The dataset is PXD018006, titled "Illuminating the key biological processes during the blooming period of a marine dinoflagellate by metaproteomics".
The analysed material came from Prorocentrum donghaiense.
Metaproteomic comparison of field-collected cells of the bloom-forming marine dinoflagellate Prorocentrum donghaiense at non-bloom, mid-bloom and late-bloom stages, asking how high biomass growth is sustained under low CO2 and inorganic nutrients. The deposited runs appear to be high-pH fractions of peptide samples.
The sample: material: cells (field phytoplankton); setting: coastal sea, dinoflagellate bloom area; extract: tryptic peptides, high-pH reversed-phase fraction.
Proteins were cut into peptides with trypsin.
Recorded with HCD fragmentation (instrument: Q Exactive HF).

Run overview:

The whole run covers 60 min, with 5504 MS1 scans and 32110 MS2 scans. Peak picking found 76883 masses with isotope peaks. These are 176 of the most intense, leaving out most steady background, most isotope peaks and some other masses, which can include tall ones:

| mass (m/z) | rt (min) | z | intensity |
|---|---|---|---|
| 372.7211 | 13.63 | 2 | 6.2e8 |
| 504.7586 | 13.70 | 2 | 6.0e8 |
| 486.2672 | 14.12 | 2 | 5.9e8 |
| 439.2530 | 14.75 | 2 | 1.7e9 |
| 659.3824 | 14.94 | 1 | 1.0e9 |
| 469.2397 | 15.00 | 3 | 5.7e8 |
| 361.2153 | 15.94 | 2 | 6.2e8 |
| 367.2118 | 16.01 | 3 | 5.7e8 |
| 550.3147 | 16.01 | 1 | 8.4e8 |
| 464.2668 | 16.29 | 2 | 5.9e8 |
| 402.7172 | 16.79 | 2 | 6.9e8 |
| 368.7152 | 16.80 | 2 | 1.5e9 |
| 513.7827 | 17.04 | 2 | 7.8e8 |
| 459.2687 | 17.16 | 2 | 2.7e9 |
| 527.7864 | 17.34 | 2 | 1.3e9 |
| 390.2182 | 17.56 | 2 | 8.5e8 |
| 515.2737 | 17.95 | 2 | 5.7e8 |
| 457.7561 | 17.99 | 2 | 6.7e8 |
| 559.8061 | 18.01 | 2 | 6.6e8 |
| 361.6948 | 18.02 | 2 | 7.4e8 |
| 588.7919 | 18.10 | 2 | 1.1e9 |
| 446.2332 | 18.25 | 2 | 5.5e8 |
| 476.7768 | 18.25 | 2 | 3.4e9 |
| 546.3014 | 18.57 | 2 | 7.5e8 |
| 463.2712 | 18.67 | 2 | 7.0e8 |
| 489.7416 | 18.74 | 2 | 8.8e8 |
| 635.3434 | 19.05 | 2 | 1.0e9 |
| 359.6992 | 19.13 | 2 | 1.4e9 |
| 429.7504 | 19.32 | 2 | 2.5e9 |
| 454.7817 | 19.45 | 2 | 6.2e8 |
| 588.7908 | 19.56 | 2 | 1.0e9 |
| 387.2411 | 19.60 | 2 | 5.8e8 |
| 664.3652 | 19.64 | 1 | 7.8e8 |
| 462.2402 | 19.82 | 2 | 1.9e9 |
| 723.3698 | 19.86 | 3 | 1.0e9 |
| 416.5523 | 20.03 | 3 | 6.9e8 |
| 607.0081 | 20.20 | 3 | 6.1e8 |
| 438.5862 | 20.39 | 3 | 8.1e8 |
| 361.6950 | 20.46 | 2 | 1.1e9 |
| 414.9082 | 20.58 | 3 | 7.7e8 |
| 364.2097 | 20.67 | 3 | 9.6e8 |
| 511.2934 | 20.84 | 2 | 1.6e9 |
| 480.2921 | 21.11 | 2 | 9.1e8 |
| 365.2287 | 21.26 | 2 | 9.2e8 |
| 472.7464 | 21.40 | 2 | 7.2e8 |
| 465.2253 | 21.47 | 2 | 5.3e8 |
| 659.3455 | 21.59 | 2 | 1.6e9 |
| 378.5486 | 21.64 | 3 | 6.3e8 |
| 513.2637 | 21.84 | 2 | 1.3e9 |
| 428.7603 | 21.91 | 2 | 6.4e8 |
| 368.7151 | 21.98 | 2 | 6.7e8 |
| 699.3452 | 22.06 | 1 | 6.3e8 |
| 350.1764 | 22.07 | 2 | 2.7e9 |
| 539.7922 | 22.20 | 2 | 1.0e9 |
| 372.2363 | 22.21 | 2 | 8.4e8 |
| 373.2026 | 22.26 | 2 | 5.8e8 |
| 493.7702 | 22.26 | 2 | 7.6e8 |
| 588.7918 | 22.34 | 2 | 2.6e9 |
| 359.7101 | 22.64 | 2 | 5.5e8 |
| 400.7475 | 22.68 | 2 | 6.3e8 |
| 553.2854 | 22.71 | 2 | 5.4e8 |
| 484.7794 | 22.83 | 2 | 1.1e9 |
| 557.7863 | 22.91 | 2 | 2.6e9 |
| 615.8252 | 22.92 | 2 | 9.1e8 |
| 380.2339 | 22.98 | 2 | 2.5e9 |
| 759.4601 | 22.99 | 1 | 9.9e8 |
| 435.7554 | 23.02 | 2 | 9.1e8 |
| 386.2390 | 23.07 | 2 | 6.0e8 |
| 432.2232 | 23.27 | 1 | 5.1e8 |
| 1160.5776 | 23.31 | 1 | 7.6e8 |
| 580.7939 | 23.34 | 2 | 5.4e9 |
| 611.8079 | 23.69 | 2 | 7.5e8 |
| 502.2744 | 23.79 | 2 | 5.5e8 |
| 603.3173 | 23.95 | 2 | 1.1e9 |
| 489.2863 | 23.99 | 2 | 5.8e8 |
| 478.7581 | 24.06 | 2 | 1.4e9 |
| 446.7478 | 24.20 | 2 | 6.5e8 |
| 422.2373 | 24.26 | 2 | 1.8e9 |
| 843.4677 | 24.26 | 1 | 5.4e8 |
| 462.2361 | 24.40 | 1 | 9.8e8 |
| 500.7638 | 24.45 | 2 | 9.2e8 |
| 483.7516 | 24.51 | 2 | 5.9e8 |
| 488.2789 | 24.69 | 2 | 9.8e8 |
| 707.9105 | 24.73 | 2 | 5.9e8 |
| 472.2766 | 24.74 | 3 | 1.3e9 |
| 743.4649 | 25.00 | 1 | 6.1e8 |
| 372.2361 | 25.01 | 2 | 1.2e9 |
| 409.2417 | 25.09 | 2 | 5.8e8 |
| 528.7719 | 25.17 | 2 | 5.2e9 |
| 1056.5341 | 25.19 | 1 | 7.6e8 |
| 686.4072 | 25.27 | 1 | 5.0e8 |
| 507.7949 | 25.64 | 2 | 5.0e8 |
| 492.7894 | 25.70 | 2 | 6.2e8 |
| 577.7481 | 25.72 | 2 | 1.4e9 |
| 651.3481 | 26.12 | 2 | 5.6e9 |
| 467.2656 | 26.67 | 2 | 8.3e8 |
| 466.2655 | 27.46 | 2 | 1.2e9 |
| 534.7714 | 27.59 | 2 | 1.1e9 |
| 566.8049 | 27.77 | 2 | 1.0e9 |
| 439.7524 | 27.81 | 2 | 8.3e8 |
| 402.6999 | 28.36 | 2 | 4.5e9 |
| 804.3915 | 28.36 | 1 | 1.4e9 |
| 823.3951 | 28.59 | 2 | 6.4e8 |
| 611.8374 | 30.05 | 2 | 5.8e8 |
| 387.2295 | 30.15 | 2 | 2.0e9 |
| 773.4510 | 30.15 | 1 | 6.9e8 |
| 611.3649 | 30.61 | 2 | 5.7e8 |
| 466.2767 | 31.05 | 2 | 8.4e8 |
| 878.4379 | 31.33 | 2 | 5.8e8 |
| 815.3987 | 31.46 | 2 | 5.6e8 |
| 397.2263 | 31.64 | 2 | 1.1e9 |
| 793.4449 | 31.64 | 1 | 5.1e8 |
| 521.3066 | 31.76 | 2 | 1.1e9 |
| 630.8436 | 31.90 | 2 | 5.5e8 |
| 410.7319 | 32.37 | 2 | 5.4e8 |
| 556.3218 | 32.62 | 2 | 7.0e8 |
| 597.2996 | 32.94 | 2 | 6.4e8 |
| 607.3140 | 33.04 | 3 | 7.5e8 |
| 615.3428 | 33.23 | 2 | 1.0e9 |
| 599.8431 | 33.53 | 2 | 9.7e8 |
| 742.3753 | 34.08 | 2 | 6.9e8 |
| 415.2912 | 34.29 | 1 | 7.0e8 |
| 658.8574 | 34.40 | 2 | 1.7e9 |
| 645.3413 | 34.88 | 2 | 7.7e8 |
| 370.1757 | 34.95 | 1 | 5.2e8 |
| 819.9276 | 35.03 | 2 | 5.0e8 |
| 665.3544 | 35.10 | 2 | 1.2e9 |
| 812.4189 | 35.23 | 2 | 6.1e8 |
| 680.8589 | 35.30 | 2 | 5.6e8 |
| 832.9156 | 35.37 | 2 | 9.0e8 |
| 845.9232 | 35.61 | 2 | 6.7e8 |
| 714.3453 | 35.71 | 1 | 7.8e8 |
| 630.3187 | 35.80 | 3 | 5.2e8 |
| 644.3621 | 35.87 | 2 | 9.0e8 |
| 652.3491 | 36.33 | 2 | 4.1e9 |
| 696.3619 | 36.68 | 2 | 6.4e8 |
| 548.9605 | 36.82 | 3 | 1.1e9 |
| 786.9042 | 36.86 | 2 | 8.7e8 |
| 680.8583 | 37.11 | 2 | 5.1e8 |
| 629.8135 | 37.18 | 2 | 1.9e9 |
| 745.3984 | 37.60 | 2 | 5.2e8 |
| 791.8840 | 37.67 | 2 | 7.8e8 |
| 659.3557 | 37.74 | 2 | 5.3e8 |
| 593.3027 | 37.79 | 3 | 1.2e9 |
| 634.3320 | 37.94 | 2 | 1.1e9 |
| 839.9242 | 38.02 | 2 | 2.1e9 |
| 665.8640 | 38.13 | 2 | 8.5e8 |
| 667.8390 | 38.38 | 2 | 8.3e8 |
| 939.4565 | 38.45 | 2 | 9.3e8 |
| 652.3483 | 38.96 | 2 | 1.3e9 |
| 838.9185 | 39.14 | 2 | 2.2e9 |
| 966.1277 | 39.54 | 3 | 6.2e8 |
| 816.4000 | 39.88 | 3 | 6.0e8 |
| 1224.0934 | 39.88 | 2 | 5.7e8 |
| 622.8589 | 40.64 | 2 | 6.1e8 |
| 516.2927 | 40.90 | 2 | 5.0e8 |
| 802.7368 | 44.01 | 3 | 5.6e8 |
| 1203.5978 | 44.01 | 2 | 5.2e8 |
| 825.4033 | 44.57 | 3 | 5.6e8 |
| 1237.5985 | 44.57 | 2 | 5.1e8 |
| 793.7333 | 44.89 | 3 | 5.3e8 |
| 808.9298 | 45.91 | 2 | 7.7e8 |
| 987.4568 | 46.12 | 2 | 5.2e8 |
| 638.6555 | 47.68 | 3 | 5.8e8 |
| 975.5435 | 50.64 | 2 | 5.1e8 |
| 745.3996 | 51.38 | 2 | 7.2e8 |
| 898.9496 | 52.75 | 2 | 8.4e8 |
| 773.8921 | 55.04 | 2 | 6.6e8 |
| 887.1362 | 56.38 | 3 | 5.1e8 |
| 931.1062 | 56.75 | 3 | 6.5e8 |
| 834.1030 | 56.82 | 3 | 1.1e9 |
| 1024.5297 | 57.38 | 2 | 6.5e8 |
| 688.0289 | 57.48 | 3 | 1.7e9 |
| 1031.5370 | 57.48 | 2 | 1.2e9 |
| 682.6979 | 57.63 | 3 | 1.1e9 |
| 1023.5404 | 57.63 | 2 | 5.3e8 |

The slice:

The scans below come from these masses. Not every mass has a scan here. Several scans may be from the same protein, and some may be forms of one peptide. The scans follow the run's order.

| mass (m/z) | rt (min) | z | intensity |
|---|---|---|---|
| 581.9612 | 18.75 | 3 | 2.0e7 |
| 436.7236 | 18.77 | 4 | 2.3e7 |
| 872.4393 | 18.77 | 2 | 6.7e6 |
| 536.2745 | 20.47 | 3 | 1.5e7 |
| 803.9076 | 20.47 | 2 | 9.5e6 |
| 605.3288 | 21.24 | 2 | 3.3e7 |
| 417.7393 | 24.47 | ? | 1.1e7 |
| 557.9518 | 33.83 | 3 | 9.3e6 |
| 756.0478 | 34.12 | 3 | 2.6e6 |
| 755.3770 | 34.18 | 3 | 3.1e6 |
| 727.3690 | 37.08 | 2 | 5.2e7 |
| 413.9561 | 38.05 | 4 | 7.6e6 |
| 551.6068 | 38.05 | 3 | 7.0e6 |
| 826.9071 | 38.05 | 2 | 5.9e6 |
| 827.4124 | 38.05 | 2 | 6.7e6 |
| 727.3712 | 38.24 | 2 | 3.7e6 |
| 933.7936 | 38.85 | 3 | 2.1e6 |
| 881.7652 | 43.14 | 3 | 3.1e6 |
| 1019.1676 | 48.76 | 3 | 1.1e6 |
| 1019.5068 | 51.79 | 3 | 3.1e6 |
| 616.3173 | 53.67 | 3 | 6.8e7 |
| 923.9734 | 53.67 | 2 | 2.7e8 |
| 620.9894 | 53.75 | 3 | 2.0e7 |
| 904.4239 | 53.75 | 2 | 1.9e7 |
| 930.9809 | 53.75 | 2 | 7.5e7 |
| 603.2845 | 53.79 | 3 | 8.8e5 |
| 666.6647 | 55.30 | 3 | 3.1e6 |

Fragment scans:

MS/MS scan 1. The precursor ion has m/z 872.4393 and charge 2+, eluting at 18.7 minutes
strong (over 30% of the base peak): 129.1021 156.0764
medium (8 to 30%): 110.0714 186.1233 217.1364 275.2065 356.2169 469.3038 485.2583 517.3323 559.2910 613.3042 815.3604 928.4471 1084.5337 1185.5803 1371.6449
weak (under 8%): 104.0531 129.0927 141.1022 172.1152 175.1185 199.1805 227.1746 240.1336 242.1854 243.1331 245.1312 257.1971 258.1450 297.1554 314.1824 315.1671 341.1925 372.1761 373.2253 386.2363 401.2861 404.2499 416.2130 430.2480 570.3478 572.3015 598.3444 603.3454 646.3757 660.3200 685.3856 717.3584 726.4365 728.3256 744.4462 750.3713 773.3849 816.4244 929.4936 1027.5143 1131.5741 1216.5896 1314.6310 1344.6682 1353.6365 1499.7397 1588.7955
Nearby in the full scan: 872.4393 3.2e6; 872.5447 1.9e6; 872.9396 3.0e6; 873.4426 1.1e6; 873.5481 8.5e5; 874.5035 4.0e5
Interpreted peaks: 104.0531 -> imm(M), 110.0714 -> imm(H), 156.0764 -> y1, 186.1233 -> internal KG, 217.1364 -> a2, 240.1336 -> internal TGV-H2O, 242.1854 -> internal LK, 245.1312 -> b2, 258.1450 -> internal TGV, 297.1554 -> internal KGE-H2O, 314.1824 -> internal QGK, 315.1671 -> internal KGE, 341.1925 -> y3, 373.2253 -> b3, 416.2130 -> internal KGET, 430.2480 -> b4, 559.2910 -> b5, 613.3042 -> y6, 717.3584 -> b7, 728.3256 -> y7, 750.3713 -> y15 2+, 815.3604 -> y8, 816.4244 -> b8, 928.4471 -> y9, 1027.5143 -> y10, 1084.5337 -> y11, 1131.5741 -> b11, 1185.5803 -> y12, 1314.6310 -> y13, 1353.6365 -> y14-H2O, 1371.6449 -> y14, 1499.7397 -> y15, 1588.7955 -> b16
Ranking:
1) MLKGETGVLSDGSQGKH 99%
Source protein: transketolase (PCOR1329_LOCUS21698, A0ABN9RKV8, Prorocentrum cordatum)

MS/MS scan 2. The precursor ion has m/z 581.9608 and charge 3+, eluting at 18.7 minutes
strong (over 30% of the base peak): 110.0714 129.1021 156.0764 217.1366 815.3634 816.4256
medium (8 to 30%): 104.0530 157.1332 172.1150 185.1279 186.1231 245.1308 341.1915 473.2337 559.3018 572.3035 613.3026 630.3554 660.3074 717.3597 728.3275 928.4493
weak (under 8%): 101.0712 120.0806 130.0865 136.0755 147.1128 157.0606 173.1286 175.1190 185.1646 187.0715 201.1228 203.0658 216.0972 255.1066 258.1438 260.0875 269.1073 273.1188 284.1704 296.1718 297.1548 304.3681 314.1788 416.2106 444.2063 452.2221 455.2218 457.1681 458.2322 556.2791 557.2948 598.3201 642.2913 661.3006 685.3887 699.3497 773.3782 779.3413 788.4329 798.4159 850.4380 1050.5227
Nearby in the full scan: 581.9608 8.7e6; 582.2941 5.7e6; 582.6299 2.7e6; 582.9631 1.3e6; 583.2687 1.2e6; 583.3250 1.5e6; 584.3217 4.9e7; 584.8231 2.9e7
Same neutral mass as scan 1, in a different charge state and at about the same time. Shared peaks include scan 1's b7, b8, y1, y3, y6, y7, y8 and y9.
Interpreted peaks: 101.0712 -> imm(Q), 104.0530 -> imm(M), 110.0714 -> imm(H), 156.0764 -> y1, 173.1286 -> internal LS-CO, 186.1231 -> internal KG, 187.0715 -> internal GE, 201.1228 -> internal LS, 203.0658 -> internal SD, 216.0972 -> internal SQ, 217.1366 -> a2, 245.1308 -> b2, 255.1066 -> internal GSQ-H2O, 258.1438 -> internal TGV, 260.0875 -> internal SDG, 273.1188 -> internal GSQ, 284.1704 -> y2, 314.1788 -> internal QGK, 341.1915 -> y3, 416.2106 -> internal KGET, 452.2221 -> y4-NH3, 556.2791 -> y5, 613.3026 -> y6, 699.3497 -> b7-H2O, 717.3597 -> b7, 728.3275 -> y7, 788.4329 -> a8, 798.4159 -> b8-H2O, 815.3634 -> y8, 816.4256 -> b8, 928.4493 -> y9
Ranking:
1) MLKGETGVLSDGSQGKH 99%
Source protein: transketolase (PCOR1329_LOCUS21698, A0ABN9RKV8, Prorocentrum cordatum)

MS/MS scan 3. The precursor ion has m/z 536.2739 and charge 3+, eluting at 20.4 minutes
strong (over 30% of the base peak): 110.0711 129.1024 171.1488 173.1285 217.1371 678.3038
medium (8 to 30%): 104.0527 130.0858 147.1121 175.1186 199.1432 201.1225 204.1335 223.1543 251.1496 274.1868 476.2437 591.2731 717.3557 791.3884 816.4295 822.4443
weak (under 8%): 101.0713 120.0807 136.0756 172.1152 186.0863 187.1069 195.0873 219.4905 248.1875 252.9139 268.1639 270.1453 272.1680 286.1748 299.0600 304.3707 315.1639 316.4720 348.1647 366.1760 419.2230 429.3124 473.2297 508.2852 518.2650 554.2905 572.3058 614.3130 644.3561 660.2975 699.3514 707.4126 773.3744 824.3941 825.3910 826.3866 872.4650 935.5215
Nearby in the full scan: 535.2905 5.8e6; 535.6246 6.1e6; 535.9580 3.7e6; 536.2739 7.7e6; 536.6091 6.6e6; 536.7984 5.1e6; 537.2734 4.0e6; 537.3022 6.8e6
Relative to scan 2, the neutral mass is about 137.06 Da lighter. Shared peaks include that scan's b7 and b8. Shifted by that mass: that scan's y2 to 147.1121 (y1 here), y3 to 204.1335 (y2 here), y5 to 419.2230 (y4 here), y6 to 476.2437 (y5 here), y7 to 591.2731 (y6 here).
Interpreted peaks: 101.0713 -> imm(Q), 104.0527 -> imm(M), 129.1024 -> y1-H2O, 130.0858 -> y1-NH3, 147.1121 -> y1, 187.1069 -> y2-NH3, 204.1335 -> y2, 217.1371 -> a2, 315.1639 -> y3-NH3, 419.2230 -> y4, 476.2437 -> y5, 591.2731 -> y6, 660.2975 -> y7-H2O, 678.3038 -> y7, 699.3514 -> b7-H2O, 717.3557 -> b7, 773.3744 -> y8-H2O, 791.3884 -> y8, 816.4295 -> b8
Ranking:
1) MLKGETGVLSDGSQGK 99%
Source protein: transketolase (PCOR1329_LOCUS21698, A0ABN9RKV8, Prorocentrum cordatum)

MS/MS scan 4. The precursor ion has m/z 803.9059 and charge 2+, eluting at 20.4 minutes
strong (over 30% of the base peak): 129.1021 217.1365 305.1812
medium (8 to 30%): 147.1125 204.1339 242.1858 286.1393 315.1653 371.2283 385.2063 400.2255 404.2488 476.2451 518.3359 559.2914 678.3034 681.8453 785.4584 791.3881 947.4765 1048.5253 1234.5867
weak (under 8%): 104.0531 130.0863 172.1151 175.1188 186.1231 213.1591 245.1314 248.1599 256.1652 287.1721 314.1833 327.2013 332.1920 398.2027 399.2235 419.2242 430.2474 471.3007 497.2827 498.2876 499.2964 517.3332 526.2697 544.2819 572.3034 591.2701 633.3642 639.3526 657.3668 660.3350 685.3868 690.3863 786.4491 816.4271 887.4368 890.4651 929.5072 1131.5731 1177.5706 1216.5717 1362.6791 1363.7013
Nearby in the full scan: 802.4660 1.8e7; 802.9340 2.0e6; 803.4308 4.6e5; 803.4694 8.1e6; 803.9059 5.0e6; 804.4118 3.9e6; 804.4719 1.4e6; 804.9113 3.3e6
The same neutral mass as scan 3, at another charge and at about the same time. Recurring here: scan 3's b8, y1, y2, y4, y5, y6, y7 and y8.
Interpreted peaks: 104.0531 -> imm(M), 129.1021 -> y1-H2O, 130.0863 -> y1-NH3, 147.1125 -> y1, 186.1231 -> y2-H2O, 204.1339 -> y2, 213.1591 -> internal VL, 217.1365 -> a2, 242.1858 -> internal LK, 245.1314 -> b2, 314.1833 -> y3-H2O, 315.1653 -> y3-NH3, 332.1920 -> y3, 371.2283 -> internal TGVL, 419.2242 -> y4, 430.2474 -> b4, 476.2451 -> y5, 559.2914 -> b5, 591.2701 -> y6, 660.3350 -> b6, 678.3034 -> y7, 681.8453 -> y14 2+, 791.3881 -> y8, 816.4271 -> b8, 929.5072 -> b9, 947.4765 -> y10, 1048.5253 -> y11, 1131.5731 -> b11, 1177.5706 -> y12, 1216.5717 -> y13-H2O, 1234.5867 -> y13, 1362.6791 -> y14
Ranking:
1) MLKGETGVLSDGSQGK 99%
Source protein: transketolase (PCOR1329_LOCUS21698, A0ABN9RKV8, Prorocentrum cordatum)

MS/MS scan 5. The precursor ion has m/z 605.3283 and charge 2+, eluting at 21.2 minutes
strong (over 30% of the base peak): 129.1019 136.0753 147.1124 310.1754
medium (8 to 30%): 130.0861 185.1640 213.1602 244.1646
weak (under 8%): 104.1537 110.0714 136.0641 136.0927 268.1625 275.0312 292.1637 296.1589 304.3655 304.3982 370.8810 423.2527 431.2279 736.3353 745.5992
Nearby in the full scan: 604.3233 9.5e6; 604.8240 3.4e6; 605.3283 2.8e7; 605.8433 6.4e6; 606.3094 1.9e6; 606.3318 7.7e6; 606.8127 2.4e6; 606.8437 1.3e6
Interpreted peaks: none made
Ranking: unassigned

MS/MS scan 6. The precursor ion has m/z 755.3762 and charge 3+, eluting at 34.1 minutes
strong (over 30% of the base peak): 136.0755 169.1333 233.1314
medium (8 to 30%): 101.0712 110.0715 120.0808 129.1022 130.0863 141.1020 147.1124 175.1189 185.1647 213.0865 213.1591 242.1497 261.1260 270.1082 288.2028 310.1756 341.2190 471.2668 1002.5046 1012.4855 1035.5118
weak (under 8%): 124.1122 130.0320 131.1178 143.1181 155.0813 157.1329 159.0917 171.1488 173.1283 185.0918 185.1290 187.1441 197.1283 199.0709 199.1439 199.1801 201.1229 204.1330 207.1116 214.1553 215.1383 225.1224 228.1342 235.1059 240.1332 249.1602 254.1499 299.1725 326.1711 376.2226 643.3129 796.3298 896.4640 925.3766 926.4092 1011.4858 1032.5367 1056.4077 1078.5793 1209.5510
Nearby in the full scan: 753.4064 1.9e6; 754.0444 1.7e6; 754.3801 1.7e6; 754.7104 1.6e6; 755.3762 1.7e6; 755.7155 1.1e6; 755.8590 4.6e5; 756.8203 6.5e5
Interpreted peaks: 129.1022 -> y1-H2O, 130.0863 -> y1-NH3, 136.0755 -> imm(Y), 147.1124 -> y1, 197.1283 -> b2-CH4SO, 233.1314 -> a2, 261.1260 -> b2, 310.1756 -> y2, 326.1711 -> internal IPD, 896.4640 -> y17 2+, 1002.5046 -> y19 2+
Ranking:
1) M(ox)IPDLTVIRPADGNETSGAYK 90%
Source protein: transketolase (PCOR1329_LOCUS21698, A0ABN9RKV8, Prorocentrum cordatum)

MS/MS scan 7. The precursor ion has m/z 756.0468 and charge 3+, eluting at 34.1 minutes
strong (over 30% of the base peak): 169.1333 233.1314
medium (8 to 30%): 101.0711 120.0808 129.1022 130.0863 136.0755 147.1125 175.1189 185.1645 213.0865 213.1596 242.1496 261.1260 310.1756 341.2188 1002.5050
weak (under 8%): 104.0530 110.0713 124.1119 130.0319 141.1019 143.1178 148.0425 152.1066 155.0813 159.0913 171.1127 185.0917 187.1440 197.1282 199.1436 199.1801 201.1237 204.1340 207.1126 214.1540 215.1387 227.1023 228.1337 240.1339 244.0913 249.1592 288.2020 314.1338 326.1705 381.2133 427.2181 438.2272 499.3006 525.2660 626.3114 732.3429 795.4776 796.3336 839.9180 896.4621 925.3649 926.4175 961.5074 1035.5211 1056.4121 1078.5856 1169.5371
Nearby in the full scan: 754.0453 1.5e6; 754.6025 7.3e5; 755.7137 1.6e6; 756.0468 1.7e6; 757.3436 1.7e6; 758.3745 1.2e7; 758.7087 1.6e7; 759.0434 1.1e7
Interpreted peaks: 104.0530 -> imm(M), 129.1022 -> y1-H2O, 130.0863 -> y1-NH3, 136.0755 -> imm(Y), 147.1125 -> y1, 185.0917 -> internal PD-CO, 185.1645 -> internal VI-CO, 187.1440 -> internal LT-CO, 197.1282 -> b2-CH4SO, 201.1237 -> internal TV, 213.0865 -> internal PD, 213.1596 -> internal VI, 215.1387 -> internal LT, 233.1314 -> a2, 244.0913 -> internal NE, 261.1260 -> b2, 310.1756 -> y2, 326.1705 -> internal IPD, 381.2133 -> y3, 427.2181 -> internal PDLT, 525.2660 -> y5, 626.3114 -> y6, 839.9180 -> y16 2+, 896.4621 -> y17 2+, 926.4175 -> y9, 1002.5050 -> y19 2+
Ranking:
1) M(ox)IPDLTVIRPADGNETSGAYK selected as M+2 99%
Source protein: transketolase (PCOR1329_LOCUS21698, A0ABN9RKV8, Prorocentrum cordatum)

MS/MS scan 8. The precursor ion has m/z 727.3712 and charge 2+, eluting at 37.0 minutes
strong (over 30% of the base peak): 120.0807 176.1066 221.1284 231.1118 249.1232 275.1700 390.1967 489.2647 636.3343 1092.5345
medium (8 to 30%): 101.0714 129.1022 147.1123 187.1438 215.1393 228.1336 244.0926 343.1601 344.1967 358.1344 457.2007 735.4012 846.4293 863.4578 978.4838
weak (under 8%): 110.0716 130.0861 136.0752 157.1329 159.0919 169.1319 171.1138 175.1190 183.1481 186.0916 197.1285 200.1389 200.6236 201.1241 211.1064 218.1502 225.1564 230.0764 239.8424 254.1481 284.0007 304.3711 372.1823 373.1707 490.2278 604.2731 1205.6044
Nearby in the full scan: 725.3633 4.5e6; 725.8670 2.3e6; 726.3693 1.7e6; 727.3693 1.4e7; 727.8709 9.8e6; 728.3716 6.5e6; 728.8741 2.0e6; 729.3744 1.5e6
Interpreted peaks: 101.0714 -> imm(Q), 120.0807 -> imm(F), 129.1022 -> y1-H2O, 130.0861 -> y1-NH3, 147.1123 -> y1, 187.1438 -> internal TI-CO, 197.1285 -> internal TI-H2O, 200.1389 -> y2-H2O, 201.1241 -> y2-NH3, 215.1393 -> internal TI, 218.1502 -> y2, 221.1284 -> a2, 228.1336 -> internal IN, 230.0764 -> internal ND, 231.1118 -> b2-H2O, 244.0926 -> internal DQ, 249.1232 -> b2, 275.1700 -> y3, 343.1601 -> internal IND, 344.1967 -> b3-H2O, 358.1344 -> internal NDQ, 373.1707 -> y4-NH3, 390.1967 -> y4, 457.2007 -> internal NDQV, 489.2647 -> y5, 490.2278 -> internal DQVF, 636.3343 -> y6, 735.4012 -> y7, 846.4293 -> y8-NH3, 863.4578 -> y8, 978.4838 -> y9, 1092.5345 -> y10, 1205.6044 -> y11
Ranking:
1) FTINDQVFVN(deam)GAK 99%
Source protein: Uncharacterized protein (PCOR1329_LOCUS27651, A0ABN9SAZ8, Prorocentrum cordatum)

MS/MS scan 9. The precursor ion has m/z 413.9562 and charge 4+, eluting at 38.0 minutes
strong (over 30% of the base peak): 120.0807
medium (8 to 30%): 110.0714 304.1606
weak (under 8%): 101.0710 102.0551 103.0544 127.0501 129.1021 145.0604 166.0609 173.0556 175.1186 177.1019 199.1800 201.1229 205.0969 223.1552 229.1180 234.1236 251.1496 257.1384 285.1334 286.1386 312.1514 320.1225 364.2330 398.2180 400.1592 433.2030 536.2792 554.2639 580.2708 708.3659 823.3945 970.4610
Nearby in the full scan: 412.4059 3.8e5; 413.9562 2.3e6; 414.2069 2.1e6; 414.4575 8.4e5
Interpreted peaks: 102.0551 -> imm(E), 110.0714 -> imm(H), 120.0807 -> imm(F), 145.0604 -> internal GD-CO, 173.0556 -> internal GD, 175.1186 -> y1, 177.1019 -> a2, 201.1229 -> internal DL-CO, 205.0969 -> b2, 223.1552 -> internal LH-CO, 229.1180 -> internal DL, 251.1496 -> internal LH, 257.1384 -> internal HF-CO, 285.1334 -> internal HF, 286.1386 -> internal GDL, 304.1606 -> y2, 320.1225 -> b3, 364.2330 -> internal LLH, 398.2180 -> internal LHF, 400.1592 -> internal HFD, 433.2030 -> b4, 554.2639 -> y8 2+, 580.2708 -> y4, 708.3659 -> y5, 823.3945 -> y6, 970.4610 -> y7
Ranking:
1) FGDLLHFDKFEER 99%
Source protein: Adenylosuccinate synthetase (PCOR1329_LOCUS75321, A0ABN9XFA3, Prorocentrum cordatum)

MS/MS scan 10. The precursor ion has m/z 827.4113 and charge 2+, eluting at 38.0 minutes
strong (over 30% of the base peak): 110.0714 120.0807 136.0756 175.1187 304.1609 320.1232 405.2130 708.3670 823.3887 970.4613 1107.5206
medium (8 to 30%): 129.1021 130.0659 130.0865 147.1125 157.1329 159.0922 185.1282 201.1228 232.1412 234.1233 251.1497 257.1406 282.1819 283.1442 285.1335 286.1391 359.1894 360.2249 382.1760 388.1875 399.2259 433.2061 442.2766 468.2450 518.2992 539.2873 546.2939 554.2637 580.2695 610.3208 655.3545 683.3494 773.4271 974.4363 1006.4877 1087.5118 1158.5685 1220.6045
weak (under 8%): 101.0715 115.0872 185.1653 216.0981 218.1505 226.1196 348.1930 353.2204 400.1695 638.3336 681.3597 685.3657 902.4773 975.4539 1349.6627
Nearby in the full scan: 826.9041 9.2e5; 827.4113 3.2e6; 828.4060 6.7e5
Interpreted peaks: 110.0714 -> imm(H), 120.0807 -> imm(F), 175.1187 -> y1, 251.1497 -> internal LH, 257.1406 -> internal HF-CO, 285.1335 -> internal HF, 286.1391 -> internal GDL, 304.1609 -> y2, 320.1232 -> b3, 399.2259 -> internal GDLL, 405.2130 -> a4, 433.2061 -> b4, 518.2992 -> a5, 546.2939 -> b5, 554.2637 -> y8 2+, 580.2695 -> y4, 655.3545 -> a6, 683.3494 -> b6, 708.3670 -> y5, 823.3887 -> y6, 970.4613 -> y7, 1107.5206 -> y8, 1220.6045 -> b10
Ranking:
1) FGDLLHFDKFEER selected as M+1 99%
Source protein: Adenylosuccinate synthetase (PCOR1329_LOCUS75321, A0ABN9XFA3, Prorocentrum cordatum)

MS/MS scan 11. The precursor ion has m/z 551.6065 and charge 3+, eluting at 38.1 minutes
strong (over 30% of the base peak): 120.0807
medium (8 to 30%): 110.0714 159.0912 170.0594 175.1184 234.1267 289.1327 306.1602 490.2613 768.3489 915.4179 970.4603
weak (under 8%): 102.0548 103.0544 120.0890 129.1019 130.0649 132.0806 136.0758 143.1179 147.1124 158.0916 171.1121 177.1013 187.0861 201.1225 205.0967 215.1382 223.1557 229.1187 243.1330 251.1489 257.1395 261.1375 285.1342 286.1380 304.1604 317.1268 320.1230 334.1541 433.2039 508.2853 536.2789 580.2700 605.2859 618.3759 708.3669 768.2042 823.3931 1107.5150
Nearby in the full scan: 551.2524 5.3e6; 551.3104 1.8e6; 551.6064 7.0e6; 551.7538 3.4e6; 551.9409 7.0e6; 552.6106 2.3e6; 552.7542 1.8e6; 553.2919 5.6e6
Same neutral mass as scan 9, at another charge and at about the same time. Recurring here: that scan's b3, b4, y1, y2, y4, y5, y6 and y7.
Interpreted peaks: 102.0548 -> imm(E), 110.0714 -> imm(H), 120.0807 -> imm(F), 158.0916 -> y1-NH3, 175.1184 -> y1, 177.1013 -> a2, 187.0861 -> b2-H2O, 201.1225 -> internal DL-CO, 205.0967 -> b2, 223.1557 -> internal LH-CO, 229.1187 -> internal DL, 251.1489 -> internal LH, 257.1395 -> internal HF-CO, 285.1342 -> internal HF, 286.1380 -> internal GDL, 304.1604 -> y2, 320.1230 -> b3, 433.2039 -> b4, 580.2700 -> y4, 708.3669 -> y5, 823.3931 -> y6, 970.4603 -> y7, 1107.5150 -> y8
Ranking:
1) FGDLLHFDKFEER 99%
Source protein: Adenylosuccinate synthetase (PCOR1329_LOCUS75321, A0ABN9XFA3, Prorocentrum cordatum)

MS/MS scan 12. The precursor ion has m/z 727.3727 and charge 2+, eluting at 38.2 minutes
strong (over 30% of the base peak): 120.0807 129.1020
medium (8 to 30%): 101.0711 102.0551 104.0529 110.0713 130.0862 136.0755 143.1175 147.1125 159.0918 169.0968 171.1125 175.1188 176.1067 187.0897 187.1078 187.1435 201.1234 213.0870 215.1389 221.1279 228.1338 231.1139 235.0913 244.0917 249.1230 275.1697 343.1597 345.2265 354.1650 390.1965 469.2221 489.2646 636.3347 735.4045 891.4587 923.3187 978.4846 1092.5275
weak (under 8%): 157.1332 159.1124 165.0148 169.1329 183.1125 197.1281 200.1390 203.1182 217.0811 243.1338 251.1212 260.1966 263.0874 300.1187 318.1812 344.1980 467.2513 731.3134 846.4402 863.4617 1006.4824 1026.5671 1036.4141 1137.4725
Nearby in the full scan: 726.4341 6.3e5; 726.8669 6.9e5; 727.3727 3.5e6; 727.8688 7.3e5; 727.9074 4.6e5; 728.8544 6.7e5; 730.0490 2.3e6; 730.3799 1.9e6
The same precursor as scan 8. Shared peaks include that scan's y3, y4, y5, y6, y7, y8, y9 and y10.
Interpreted peaks: 101.0711 -> imm(Q), 120.0807 -> imm(F), 129.1020 -> y1-H2O, 130.0862 -> y1-NH3, 147.1125 -> y1, 187.1435 -> internal TI-CO, 197.1281 -> internal TI-H2O, 200.1390 -> y2-H2O, 201.1234 -> y2-NH3, 215.1389 -> internal TI, 221.1279 -> a2, 228.1338 -> internal IN, 231.1139 -> b2-H2O, 244.0917 -> internal DQ, 249.1230 -> b2, 275.1697 -> y3, 343.1597 -> internal IND, 344.1980 -> b3-H2O, 390.1965 -> y4, 489.2646 -> y5, 636.3347 -> y6, 735.4045 -> y7, 846.4402 -> y8-NH3, 863.4617 -> y8, 978.4846 -> y9, 1092.5275 -> y10
Ranking:
1) FTINDQVFVN(deam)GAK 99%
Source protein: Uncharacterized protein (PCOR1329_LOCUS27651, A0ABN9SAZ8, Prorocentrum cordatum)

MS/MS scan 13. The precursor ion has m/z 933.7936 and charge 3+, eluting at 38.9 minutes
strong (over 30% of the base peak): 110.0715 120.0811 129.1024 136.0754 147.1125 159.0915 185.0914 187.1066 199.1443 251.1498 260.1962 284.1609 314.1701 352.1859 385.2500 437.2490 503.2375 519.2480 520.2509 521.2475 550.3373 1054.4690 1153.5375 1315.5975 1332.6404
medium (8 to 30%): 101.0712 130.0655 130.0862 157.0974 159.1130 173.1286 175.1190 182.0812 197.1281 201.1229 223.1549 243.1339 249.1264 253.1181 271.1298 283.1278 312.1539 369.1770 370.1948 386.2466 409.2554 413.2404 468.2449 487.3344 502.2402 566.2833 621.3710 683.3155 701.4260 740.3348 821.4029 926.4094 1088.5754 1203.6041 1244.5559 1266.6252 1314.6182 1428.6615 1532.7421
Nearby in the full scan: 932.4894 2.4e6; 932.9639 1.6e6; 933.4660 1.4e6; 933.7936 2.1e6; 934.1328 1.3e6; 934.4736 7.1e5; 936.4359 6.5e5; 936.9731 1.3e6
Interpreted peaks: 101.0712 -> imm(Q), 129.1024 -> y1-H2O, 130.0862 -> y1-NH3, 136.0754 -> imm(Y), 147.1125 -> y1, 159.0915 -> imm(W), 487.3344 -> y4, 502.2402 -> b4-H2O, 520.2509 -> b4, 683.3155 -> b5, 701.4260 -> y6, 740.3348 -> b6, 926.4094 -> b7, 1054.4690 -> b8, 1088.5754 -> y10, 1153.5375 -> b9, 1203.6041 -> y11, 1266.6252 -> b10, 1314.6182 -> y12-H2O, 1315.5975 -> y12-NH3, 1332.6404 -> y12, 1532.7421 -> y14
Ranking:
1) RYEAYGWQVLTVEDGNTDVDAIRK selected as M+1 99%
Source protein: transketolase (PCOR1329_LOCUS21698, A0ABN9RKV8, Prorocentrum cordatum)

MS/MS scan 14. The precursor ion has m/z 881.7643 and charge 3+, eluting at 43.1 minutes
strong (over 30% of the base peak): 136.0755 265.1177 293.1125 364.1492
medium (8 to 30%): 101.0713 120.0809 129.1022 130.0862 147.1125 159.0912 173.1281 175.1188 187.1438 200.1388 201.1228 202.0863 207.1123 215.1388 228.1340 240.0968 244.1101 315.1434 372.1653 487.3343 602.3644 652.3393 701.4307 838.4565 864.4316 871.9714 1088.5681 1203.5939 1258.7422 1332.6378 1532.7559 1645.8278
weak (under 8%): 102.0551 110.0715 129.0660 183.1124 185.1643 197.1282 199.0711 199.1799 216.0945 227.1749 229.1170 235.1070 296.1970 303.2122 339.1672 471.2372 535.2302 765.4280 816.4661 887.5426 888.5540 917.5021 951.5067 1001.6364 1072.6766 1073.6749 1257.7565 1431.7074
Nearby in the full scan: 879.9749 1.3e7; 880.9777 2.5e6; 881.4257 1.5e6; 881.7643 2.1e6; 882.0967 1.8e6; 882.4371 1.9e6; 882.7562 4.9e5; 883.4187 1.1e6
Interpreted peaks: 101.0713 -> imm(Q), 102.0551 -> imm(E), 129.1022 -> y1-H2O, 130.0862 -> y1-NH3, 136.0755 -> imm(Y), 147.1125 -> y1, 159.0912 -> imm(W), 173.1281 -> internal TV-CO, 183.1124 -> internal TV-H2O, 187.1438 -> internal LT-CO, 197.1282 -> internal LT-H2O, 200.1388 -> y3-NH3 2+, 201.1228 -> internal TV, 207.1123 -> internal AY-CO, 215.1388 -> internal LT, 228.1340 -> internal QV, 229.1170 -> internal VE, 235.1070 -> internal AY, 244.1101 -> internal GW, 265.1177 -> a2, 293.1125 -> b2, 303.2122 -> y2, 315.1434 -> internal WQ, 364.1492 -> b3, 372.1653 -> internal GWQ, 471.2372 -> internal GWQV, 487.3343 -> y4, 535.2302 -> internal YGWQ, 602.3644 -> y5, 701.4307 -> y6, 917.5021 -> y8, 1088.5681 -> y10, 1203.5939 -> y11, 1332.6378 -> y12, 1431.7074 -> y13, 1532.7559 -> y14, 1645.8278 -> y15
Ranking:
1) YEAYGWQVLTVEDGNTDVDAIRK selected as M+1 98%
Source protein: transketolase (PCOR1329_LOCUS21698, A0ABN9RKV8, Prorocentrum cordatum)

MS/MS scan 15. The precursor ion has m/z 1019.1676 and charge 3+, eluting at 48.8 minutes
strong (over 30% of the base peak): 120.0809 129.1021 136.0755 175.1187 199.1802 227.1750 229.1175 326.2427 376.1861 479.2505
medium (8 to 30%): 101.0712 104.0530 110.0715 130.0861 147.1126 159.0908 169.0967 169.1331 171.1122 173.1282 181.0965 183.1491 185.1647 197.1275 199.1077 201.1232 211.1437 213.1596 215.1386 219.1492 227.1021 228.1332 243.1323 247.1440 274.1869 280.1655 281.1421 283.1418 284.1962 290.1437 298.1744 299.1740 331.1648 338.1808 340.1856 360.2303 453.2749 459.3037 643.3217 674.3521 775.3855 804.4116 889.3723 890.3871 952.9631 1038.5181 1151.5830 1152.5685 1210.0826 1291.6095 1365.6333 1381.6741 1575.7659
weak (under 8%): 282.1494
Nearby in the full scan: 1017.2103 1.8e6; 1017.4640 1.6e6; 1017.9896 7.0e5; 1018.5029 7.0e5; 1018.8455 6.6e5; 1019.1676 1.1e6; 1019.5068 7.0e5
Interpreted peaks: 110.0715 -> imm(H), 120.0809 -> imm(F), 136.0755 -> imm(Y), 171.1122 -> internal GI, 173.1282 -> internal LS-CO, 175.1187 -> y1, 185.1647 -> internal IV-CO, 197.1275 -> internal IT-H2O, 199.1802 -> a2, 201.1232 -> internal LS, 213.1596 -> internal IV, 215.1386 -> internal IT, 219.1492 -> internal VF-CO, 227.1750 -> b2, 229.1175 -> internal ID, 243.1323 -> internal EL, 247.1440 -> internal VF, 326.2427 -> b3, 360.2303 -> y3, 459.3037 -> y4, 804.4116 -> y7, 952.9631 -> y17 2+, 1038.5181 -> y9, 1151.5830 -> y10, 1152.5685 -> y21 2+, 1210.0826 -> y22 2+, 1291.6095 -> y23 2+, 1381.6741 -> y12, 1575.7659 -> y14
Ranking:
1) LIVFYDDNGITIDGHTELSFTEDVGKR selected as M+1 15%
2) LIVFYDDN(deam)GITIDGHTELSFTEDVGKR 15%
Source protein: transketolase (PCOR1329_LOCUS21698, A0ABN9RKV8, Prorocentrum cordatum), if the peptide is right

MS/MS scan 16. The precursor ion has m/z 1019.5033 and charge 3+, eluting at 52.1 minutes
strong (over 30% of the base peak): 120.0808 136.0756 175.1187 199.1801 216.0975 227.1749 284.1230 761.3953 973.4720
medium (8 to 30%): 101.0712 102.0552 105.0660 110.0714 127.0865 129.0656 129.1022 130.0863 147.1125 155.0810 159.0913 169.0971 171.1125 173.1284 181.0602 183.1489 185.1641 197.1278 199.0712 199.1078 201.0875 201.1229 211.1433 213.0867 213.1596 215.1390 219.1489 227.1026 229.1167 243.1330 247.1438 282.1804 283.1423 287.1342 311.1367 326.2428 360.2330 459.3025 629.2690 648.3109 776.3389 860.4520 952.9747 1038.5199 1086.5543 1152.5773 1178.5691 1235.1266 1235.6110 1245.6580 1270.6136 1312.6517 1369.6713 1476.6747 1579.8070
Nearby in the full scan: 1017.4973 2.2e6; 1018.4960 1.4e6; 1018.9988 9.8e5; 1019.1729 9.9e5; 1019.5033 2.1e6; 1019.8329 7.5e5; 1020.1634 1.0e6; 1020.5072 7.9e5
Interpreted peaks: 102.0552 -> imm(E), 110.0714 -> imm(H), 120.0808 -> imm(F), 136.0756 -> imm(Y), 175.1187 -> y1, 199.1801 -> a2, 227.1749 -> b2, 326.2428 -> b3, 360.2330 -> y3, 459.3025 -> y4, 952.9747 -> y17 2+, 1038.5199 -> y9
Ranking:
1) LIVFYDDN(deam)GITIDGHTELSFTEDVGKR selected as M+1 75%
2) LIVFYDDNGITIDGHTELSFTEDVGKR selected as M+2 15%
Source protein: transketolase (PCOR1329_LOCUS21698, A0ABN9RKV8, Prorocentrum cordatum)

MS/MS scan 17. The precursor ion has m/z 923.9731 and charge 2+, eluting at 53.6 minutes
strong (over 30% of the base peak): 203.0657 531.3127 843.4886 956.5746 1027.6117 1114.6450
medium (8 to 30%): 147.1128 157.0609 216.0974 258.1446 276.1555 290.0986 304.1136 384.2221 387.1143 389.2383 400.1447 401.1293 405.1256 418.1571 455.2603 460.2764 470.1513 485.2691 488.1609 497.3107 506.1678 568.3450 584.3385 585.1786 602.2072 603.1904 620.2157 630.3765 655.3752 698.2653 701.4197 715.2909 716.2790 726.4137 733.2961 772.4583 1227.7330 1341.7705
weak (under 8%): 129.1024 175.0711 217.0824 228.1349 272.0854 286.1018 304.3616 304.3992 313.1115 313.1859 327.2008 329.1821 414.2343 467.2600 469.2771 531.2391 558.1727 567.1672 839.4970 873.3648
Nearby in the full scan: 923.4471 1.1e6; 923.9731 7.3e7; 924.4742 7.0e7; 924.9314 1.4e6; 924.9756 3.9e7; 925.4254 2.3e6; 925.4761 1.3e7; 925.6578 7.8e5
Interpreted peaks: 129.1024 -> y1-H2O, 147.1128 -> y1, 175.0711 -> a2, 203.0657 -> b2, 216.0974 -> internal TN, 217.0824 -> internal DT, 228.1349 -> internal NI, 258.1446 -> y2-H2O, 272.0854 -> b3-H2O, 276.1555 -> y2, 286.1018 -> internal SDT-H2O, 290.0986 -> b3, 304.1136 -> internal SDT, 313.1859 -> internal AAAV, 327.2008 -> internal AIAA, 329.1821 -> internal TNI, 387.1143 -> b4-H2O, 389.2383 -> y3, 405.1256 -> b4, 418.1571 -> internal SDTN, 460.2764 -> y4, 488.1609 -> b5-H2O, 506.1678 -> b5, 531.3127 -> y5, 602.2072 -> b6-H2O, 603.1904 -> b6-NH3, 620.2157 -> b6, 630.3765 -> y6, 701.4197 -> y7, 715.2909 -> b7-H2O, 716.2790 -> b7-NH3, 733.2961 -> b7, 772.4583 -> y8, 843.4886 -> y9, 873.3648 -> b9-H2O, 956.5746 -> y10, 1027.6117 -> y11, 1114.6450 -> y12, 1227.7330 -> y13, 1341.7705 -> y14
Ranking:
1) SDSDTNISAIAAAVAAIEK 99%
Source protein: Uncharacterized protein (PCOR1329_LOCUS36283, A0ABN9T7B2, Prorocentrum cordatum)

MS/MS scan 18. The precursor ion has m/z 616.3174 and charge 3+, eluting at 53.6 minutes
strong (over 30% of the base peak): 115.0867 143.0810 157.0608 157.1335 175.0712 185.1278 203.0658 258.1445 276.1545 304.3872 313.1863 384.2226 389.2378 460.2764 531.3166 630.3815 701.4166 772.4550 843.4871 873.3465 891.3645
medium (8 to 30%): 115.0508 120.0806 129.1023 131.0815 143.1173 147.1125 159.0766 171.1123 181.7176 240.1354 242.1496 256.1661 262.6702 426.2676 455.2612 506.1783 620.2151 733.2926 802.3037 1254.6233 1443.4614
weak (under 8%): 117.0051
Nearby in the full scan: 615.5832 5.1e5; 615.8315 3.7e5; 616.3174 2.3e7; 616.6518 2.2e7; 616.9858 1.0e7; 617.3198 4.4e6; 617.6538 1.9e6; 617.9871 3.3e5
Same neutral mass as scan 17, at another charge and at about the same time. Shared peaks include that scan's y2, y3, y4, y5, y6, y7, y8 and y9.
Interpreted peaks: 115.0867 -> internal AA-CO, 129.1023 -> y1-H2O, 131.0815 -> internal SA-CO, 143.0810 -> internal AA, 143.1173 -> internal AV-CO, 147.1125 -> y1, 157.1335 -> internal AI-CO, 159.0766 -> internal SA, 171.1123 -> internal AV, 175.0712 -> a2, 185.1278 -> internal AI, 203.0658 -> b2, 242.1496 -> internal AAV, 256.1661 -> internal AIA, 258.1445 -> y2-H2O, 276.1545 -> y2, 313.1863 -> internal AAAV, 389.2378 -> y3, 460.2764 -> y4, 506.1783 -> b5, 531.3166 -> y5, 620.2151 -> b6, 630.3815 -> y6, 701.4166 -> y7, 733.2926 -> b7, 772.4550 -> y8, 843.4871 -> y9, 891.3645 -> b9
Ranking:
1) SDSDTNISAIAAAVAAIEK 99%
Source protein: Uncharacterized protein (PCOR1329_LOCUS36283, A0ABN9T7B2, Prorocentrum cordatum)

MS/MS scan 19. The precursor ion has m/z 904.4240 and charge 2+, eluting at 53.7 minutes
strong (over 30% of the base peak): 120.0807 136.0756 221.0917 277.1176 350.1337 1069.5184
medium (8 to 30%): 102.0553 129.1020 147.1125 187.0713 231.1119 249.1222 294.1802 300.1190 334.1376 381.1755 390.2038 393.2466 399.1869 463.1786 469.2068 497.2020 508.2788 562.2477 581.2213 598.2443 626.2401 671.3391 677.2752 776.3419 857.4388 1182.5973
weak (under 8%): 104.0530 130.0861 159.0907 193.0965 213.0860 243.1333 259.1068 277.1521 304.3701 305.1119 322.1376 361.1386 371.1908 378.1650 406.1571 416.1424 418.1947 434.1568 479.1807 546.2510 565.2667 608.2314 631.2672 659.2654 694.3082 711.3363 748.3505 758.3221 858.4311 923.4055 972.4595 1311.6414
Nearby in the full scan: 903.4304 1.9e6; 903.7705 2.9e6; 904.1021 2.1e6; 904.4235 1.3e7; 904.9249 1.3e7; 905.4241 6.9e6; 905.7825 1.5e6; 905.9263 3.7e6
Interpreted peaks: 102.0553 -> imm(E), 120.0807 -> imm(F), 129.1020 -> y1-H2O, 130.0861 -> y1-NH3, 136.0756 -> imm(Y), 147.1125 -> y1, 187.0713 -> internal GE, 193.0965 -> a2, 213.0860 -> internal PD, 221.0917 -> b2, 243.1333 -> internal EI, 249.1222 -> internal EF-CO, 259.1068 -> internal EF-H2O, 277.1176 -> internal EF, 277.1521 -> y2-NH3, 294.1802 -> y2, 300.1190 -> internal PDS, 322.1376 -> a3, 334.1376 -> internal GEF, 350.1337 -> b3, 378.1650 -> internal VYD, 390.2038 -> internal FEI, 393.2466 -> y3, 399.1869 -> internal PDSV, 406.1571 -> internal EFE, 463.1786 -> internal GEFE, 469.2068 -> a4, 497.2020 -> b4, 508.2788 -> y4, 562.2477 -> internal PDSVY, 608.2314 -> b5-H2O, 626.2401 -> b5, 671.3391 -> y5, 677.2752 -> internal PDSVYD, 857.4388 -> y7, 972.4595 -> y8, 1069.5184 -> y9, 1182.5973 -> y10, 1311.6414 -> y11
Ranking:
1) YGEFEIPDSVYDVFK 99%
Source protein: transketolase (PCOR1329_LOCUS21698, A0ABN9RKV8, Prorocentrum cordatum)

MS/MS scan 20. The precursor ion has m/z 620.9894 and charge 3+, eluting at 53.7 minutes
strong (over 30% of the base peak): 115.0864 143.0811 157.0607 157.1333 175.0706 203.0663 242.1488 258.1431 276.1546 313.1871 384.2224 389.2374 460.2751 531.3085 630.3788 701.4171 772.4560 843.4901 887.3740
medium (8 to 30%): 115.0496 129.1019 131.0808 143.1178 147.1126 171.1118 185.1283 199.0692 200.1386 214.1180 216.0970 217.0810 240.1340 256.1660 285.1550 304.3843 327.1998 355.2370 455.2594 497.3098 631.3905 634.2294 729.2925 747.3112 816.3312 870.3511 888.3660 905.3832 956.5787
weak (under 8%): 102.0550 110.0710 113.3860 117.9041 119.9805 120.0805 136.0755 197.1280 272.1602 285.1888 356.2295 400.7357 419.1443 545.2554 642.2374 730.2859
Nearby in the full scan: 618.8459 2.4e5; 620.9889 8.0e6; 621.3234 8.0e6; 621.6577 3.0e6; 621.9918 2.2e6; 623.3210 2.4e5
Interpreted peaks: none made
Ranking: no reliable match

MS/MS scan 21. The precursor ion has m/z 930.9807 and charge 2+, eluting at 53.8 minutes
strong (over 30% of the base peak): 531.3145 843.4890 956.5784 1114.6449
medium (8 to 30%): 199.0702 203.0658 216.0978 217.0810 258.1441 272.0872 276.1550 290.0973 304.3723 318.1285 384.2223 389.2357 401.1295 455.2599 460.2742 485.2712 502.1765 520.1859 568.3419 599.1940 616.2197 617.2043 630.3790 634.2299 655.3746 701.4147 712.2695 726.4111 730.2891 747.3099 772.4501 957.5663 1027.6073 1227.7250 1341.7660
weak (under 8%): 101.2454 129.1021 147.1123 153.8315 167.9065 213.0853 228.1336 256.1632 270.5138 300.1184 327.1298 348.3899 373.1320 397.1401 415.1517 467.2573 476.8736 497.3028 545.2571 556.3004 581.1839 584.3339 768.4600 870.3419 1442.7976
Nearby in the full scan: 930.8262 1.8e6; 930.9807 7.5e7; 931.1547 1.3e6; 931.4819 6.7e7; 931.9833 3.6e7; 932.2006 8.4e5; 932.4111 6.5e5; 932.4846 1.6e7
Interpreted peaks: none made
Ranking: none found

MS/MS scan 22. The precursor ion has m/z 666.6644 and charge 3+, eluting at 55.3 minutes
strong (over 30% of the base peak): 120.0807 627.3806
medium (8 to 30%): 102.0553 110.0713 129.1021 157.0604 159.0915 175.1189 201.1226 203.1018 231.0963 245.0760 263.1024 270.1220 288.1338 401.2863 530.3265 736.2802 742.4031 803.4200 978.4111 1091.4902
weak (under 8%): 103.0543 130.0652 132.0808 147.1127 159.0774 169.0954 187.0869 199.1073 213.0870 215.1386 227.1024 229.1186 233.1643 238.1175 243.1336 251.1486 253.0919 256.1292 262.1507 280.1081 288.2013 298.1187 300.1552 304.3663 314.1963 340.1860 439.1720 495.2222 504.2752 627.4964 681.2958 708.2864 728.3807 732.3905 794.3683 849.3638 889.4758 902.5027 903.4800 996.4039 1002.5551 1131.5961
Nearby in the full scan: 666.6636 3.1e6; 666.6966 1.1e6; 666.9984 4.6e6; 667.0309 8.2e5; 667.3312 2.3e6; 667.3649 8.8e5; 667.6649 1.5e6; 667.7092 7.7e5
Interpreted peaks: 102.0553 -> a1, 110.0713 -> imm(H), 120.0807 -> imm(F), 159.0915 -> imm(W), 175.1189 -> y1, 199.1073 -> internal PE-CO, 213.0870 -> internal DP, 215.1386 -> internal LE-CO, 227.1024 -> internal PE, 243.1336 -> internal LE, 251.1486 -> internal HL, 253.0919 -> internal DH, 263.1024 -> internal FD, 288.1338 -> a2, 288.2013 -> y2, 298.1187 -> b2-H2O, 314.1963 -> y5 2+, 340.1860 -> internal PEL, 401.2863 -> y3, 439.1720 -> internal WDH, 530.3265 -> y4, 627.3806 -> y5, 736.2802 -> b5-H2O, 742.4031 -> y6, 849.3638 -> b6-H2O, 889.4758 -> y7, 978.4111 -> b7-H2O, 996.4039 -> b7, 1002.5551 -> y8, 1091.4902 -> b8-H2O, 1131.5961 -> y9
Ranking:
1) EWWDHLELFDPELIR 99%
Source protein: Glycosyltransferase 2-like domain-containing protein (PCOR1329_LOCUS56444, A0ABN9VBD1, Prorocentrum cordatum)

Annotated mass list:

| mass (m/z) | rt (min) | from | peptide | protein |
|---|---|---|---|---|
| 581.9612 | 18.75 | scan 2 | MLKGETGVLSDGSQGKH | transketolase (A0ABN9RKV8) |
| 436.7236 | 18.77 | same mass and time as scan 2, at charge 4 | MLKGETGVLSDGSQGKH | transketolase (A0ABN9RKV8) |
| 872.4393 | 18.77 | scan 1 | MLKGETGVLSDGSQGKH | transketolase (A0ABN9RKV8) |
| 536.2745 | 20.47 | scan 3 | MLKGETGVLSDGSQGK | transketolase (A0ABN9RKV8) |
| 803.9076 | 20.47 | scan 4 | MLKGETGVLSDGSQGK | transketolase (A0ABN9RKV8) |
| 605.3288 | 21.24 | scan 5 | not assigned | - |
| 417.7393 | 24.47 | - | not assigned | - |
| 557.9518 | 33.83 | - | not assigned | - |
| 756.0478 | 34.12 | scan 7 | M(ox)IPDLTVIRPADGNETSGAYK selected as M+2 | transketolase (A0ABN9RKV8) |
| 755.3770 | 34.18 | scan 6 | M(ox)IPDLTVIRPADGNETSGAYK | transketolase (A0ABN9RKV8) |
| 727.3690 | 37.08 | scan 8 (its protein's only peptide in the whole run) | FTINDQVFVN(deam)GAK | Uncharacterized protein (A0ABN9SAZ8) (rests on one peptide) |
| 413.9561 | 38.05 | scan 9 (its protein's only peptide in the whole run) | FGDLLHFDKFEER | Adenylosuccinate synthetase (A0ABN9XFA3) (rests on one peptide) |
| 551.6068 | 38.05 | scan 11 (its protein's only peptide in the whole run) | FGDLLHFDKFEER | Adenylosuccinate synthetase (A0ABN9XFA3) (rests on one peptide) |
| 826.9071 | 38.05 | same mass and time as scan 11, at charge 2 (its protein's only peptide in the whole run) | FGDLLHFDKFEER | Adenylosuccinate synthetase (A0ABN9XFA3) (rests on one peptide) |
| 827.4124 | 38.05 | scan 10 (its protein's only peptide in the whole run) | FGDLLHFDKFEER selected as M+1 | Adenylosuccinate synthetase (A0ABN9XFA3) (rests on one peptide) |
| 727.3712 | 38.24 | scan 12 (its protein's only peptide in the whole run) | FTINDQVFVN(deam)GAK | Uncharacterized protein (A0ABN9SAZ8) (rests on one peptide) |
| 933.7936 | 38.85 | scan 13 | RYEAYGWQVLTVEDGNTDVDAIRK selected as M+1 | transketolase (A0ABN9RKV8) |
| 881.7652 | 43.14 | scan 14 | YEAYGWQVLTVEDGNTDVDAIRK selected as M+1 | transketolase (A0ABN9RKV8) |
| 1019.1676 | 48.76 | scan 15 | LIVFYDDNGITIDGHTELSFTEDVGKR selected as M+1 (only a guess) | transketolase (A0ABN9RKV8), if the peptide is right |
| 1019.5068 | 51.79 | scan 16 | LIVFYDDN(deam)GITIDGHTELSFTEDVGKR selected as M+1 (uncertain) | transketolase (A0ABN9RKV8) |
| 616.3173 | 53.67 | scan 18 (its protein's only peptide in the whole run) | SDSDTNISAIAAAVAAIEK | Uncharacterized protein (A0ABN9T7B2) (rests on one peptide) |
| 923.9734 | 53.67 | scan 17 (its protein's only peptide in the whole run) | SDSDTNISAIAAAVAAIEK | Uncharacterized protein (A0ABN9T7B2) (rests on one peptide) |
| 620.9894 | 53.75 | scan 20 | not assigned | - |
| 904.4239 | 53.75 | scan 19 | YGEFEIPDSVYDVFK | transketolase (A0ABN9RKV8) |
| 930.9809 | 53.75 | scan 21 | not assigned | - |
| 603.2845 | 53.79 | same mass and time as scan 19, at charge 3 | YGEFEIPDSVYDVFK | transketolase (A0ABN9RKV8) |
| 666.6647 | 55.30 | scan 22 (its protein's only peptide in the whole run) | EWWDHLELFDPELIR | Glycosyltransferase 2-like domain-containing protein (A0ABN9VBD1) (rests on one peptide) |

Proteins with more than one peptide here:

- Scans 1, 2, 3, 4, 6, 7, 13, 14, 16 and 19: 7 peptides of transketolase (PCOR1329_LOCUS21698, A0ABN9RKV8, Prorocentrum cordatum). These scans cover residues 280-329, 384-398, 587-607 and 759-775 of its 775 residues. Scan 15 may belong here too.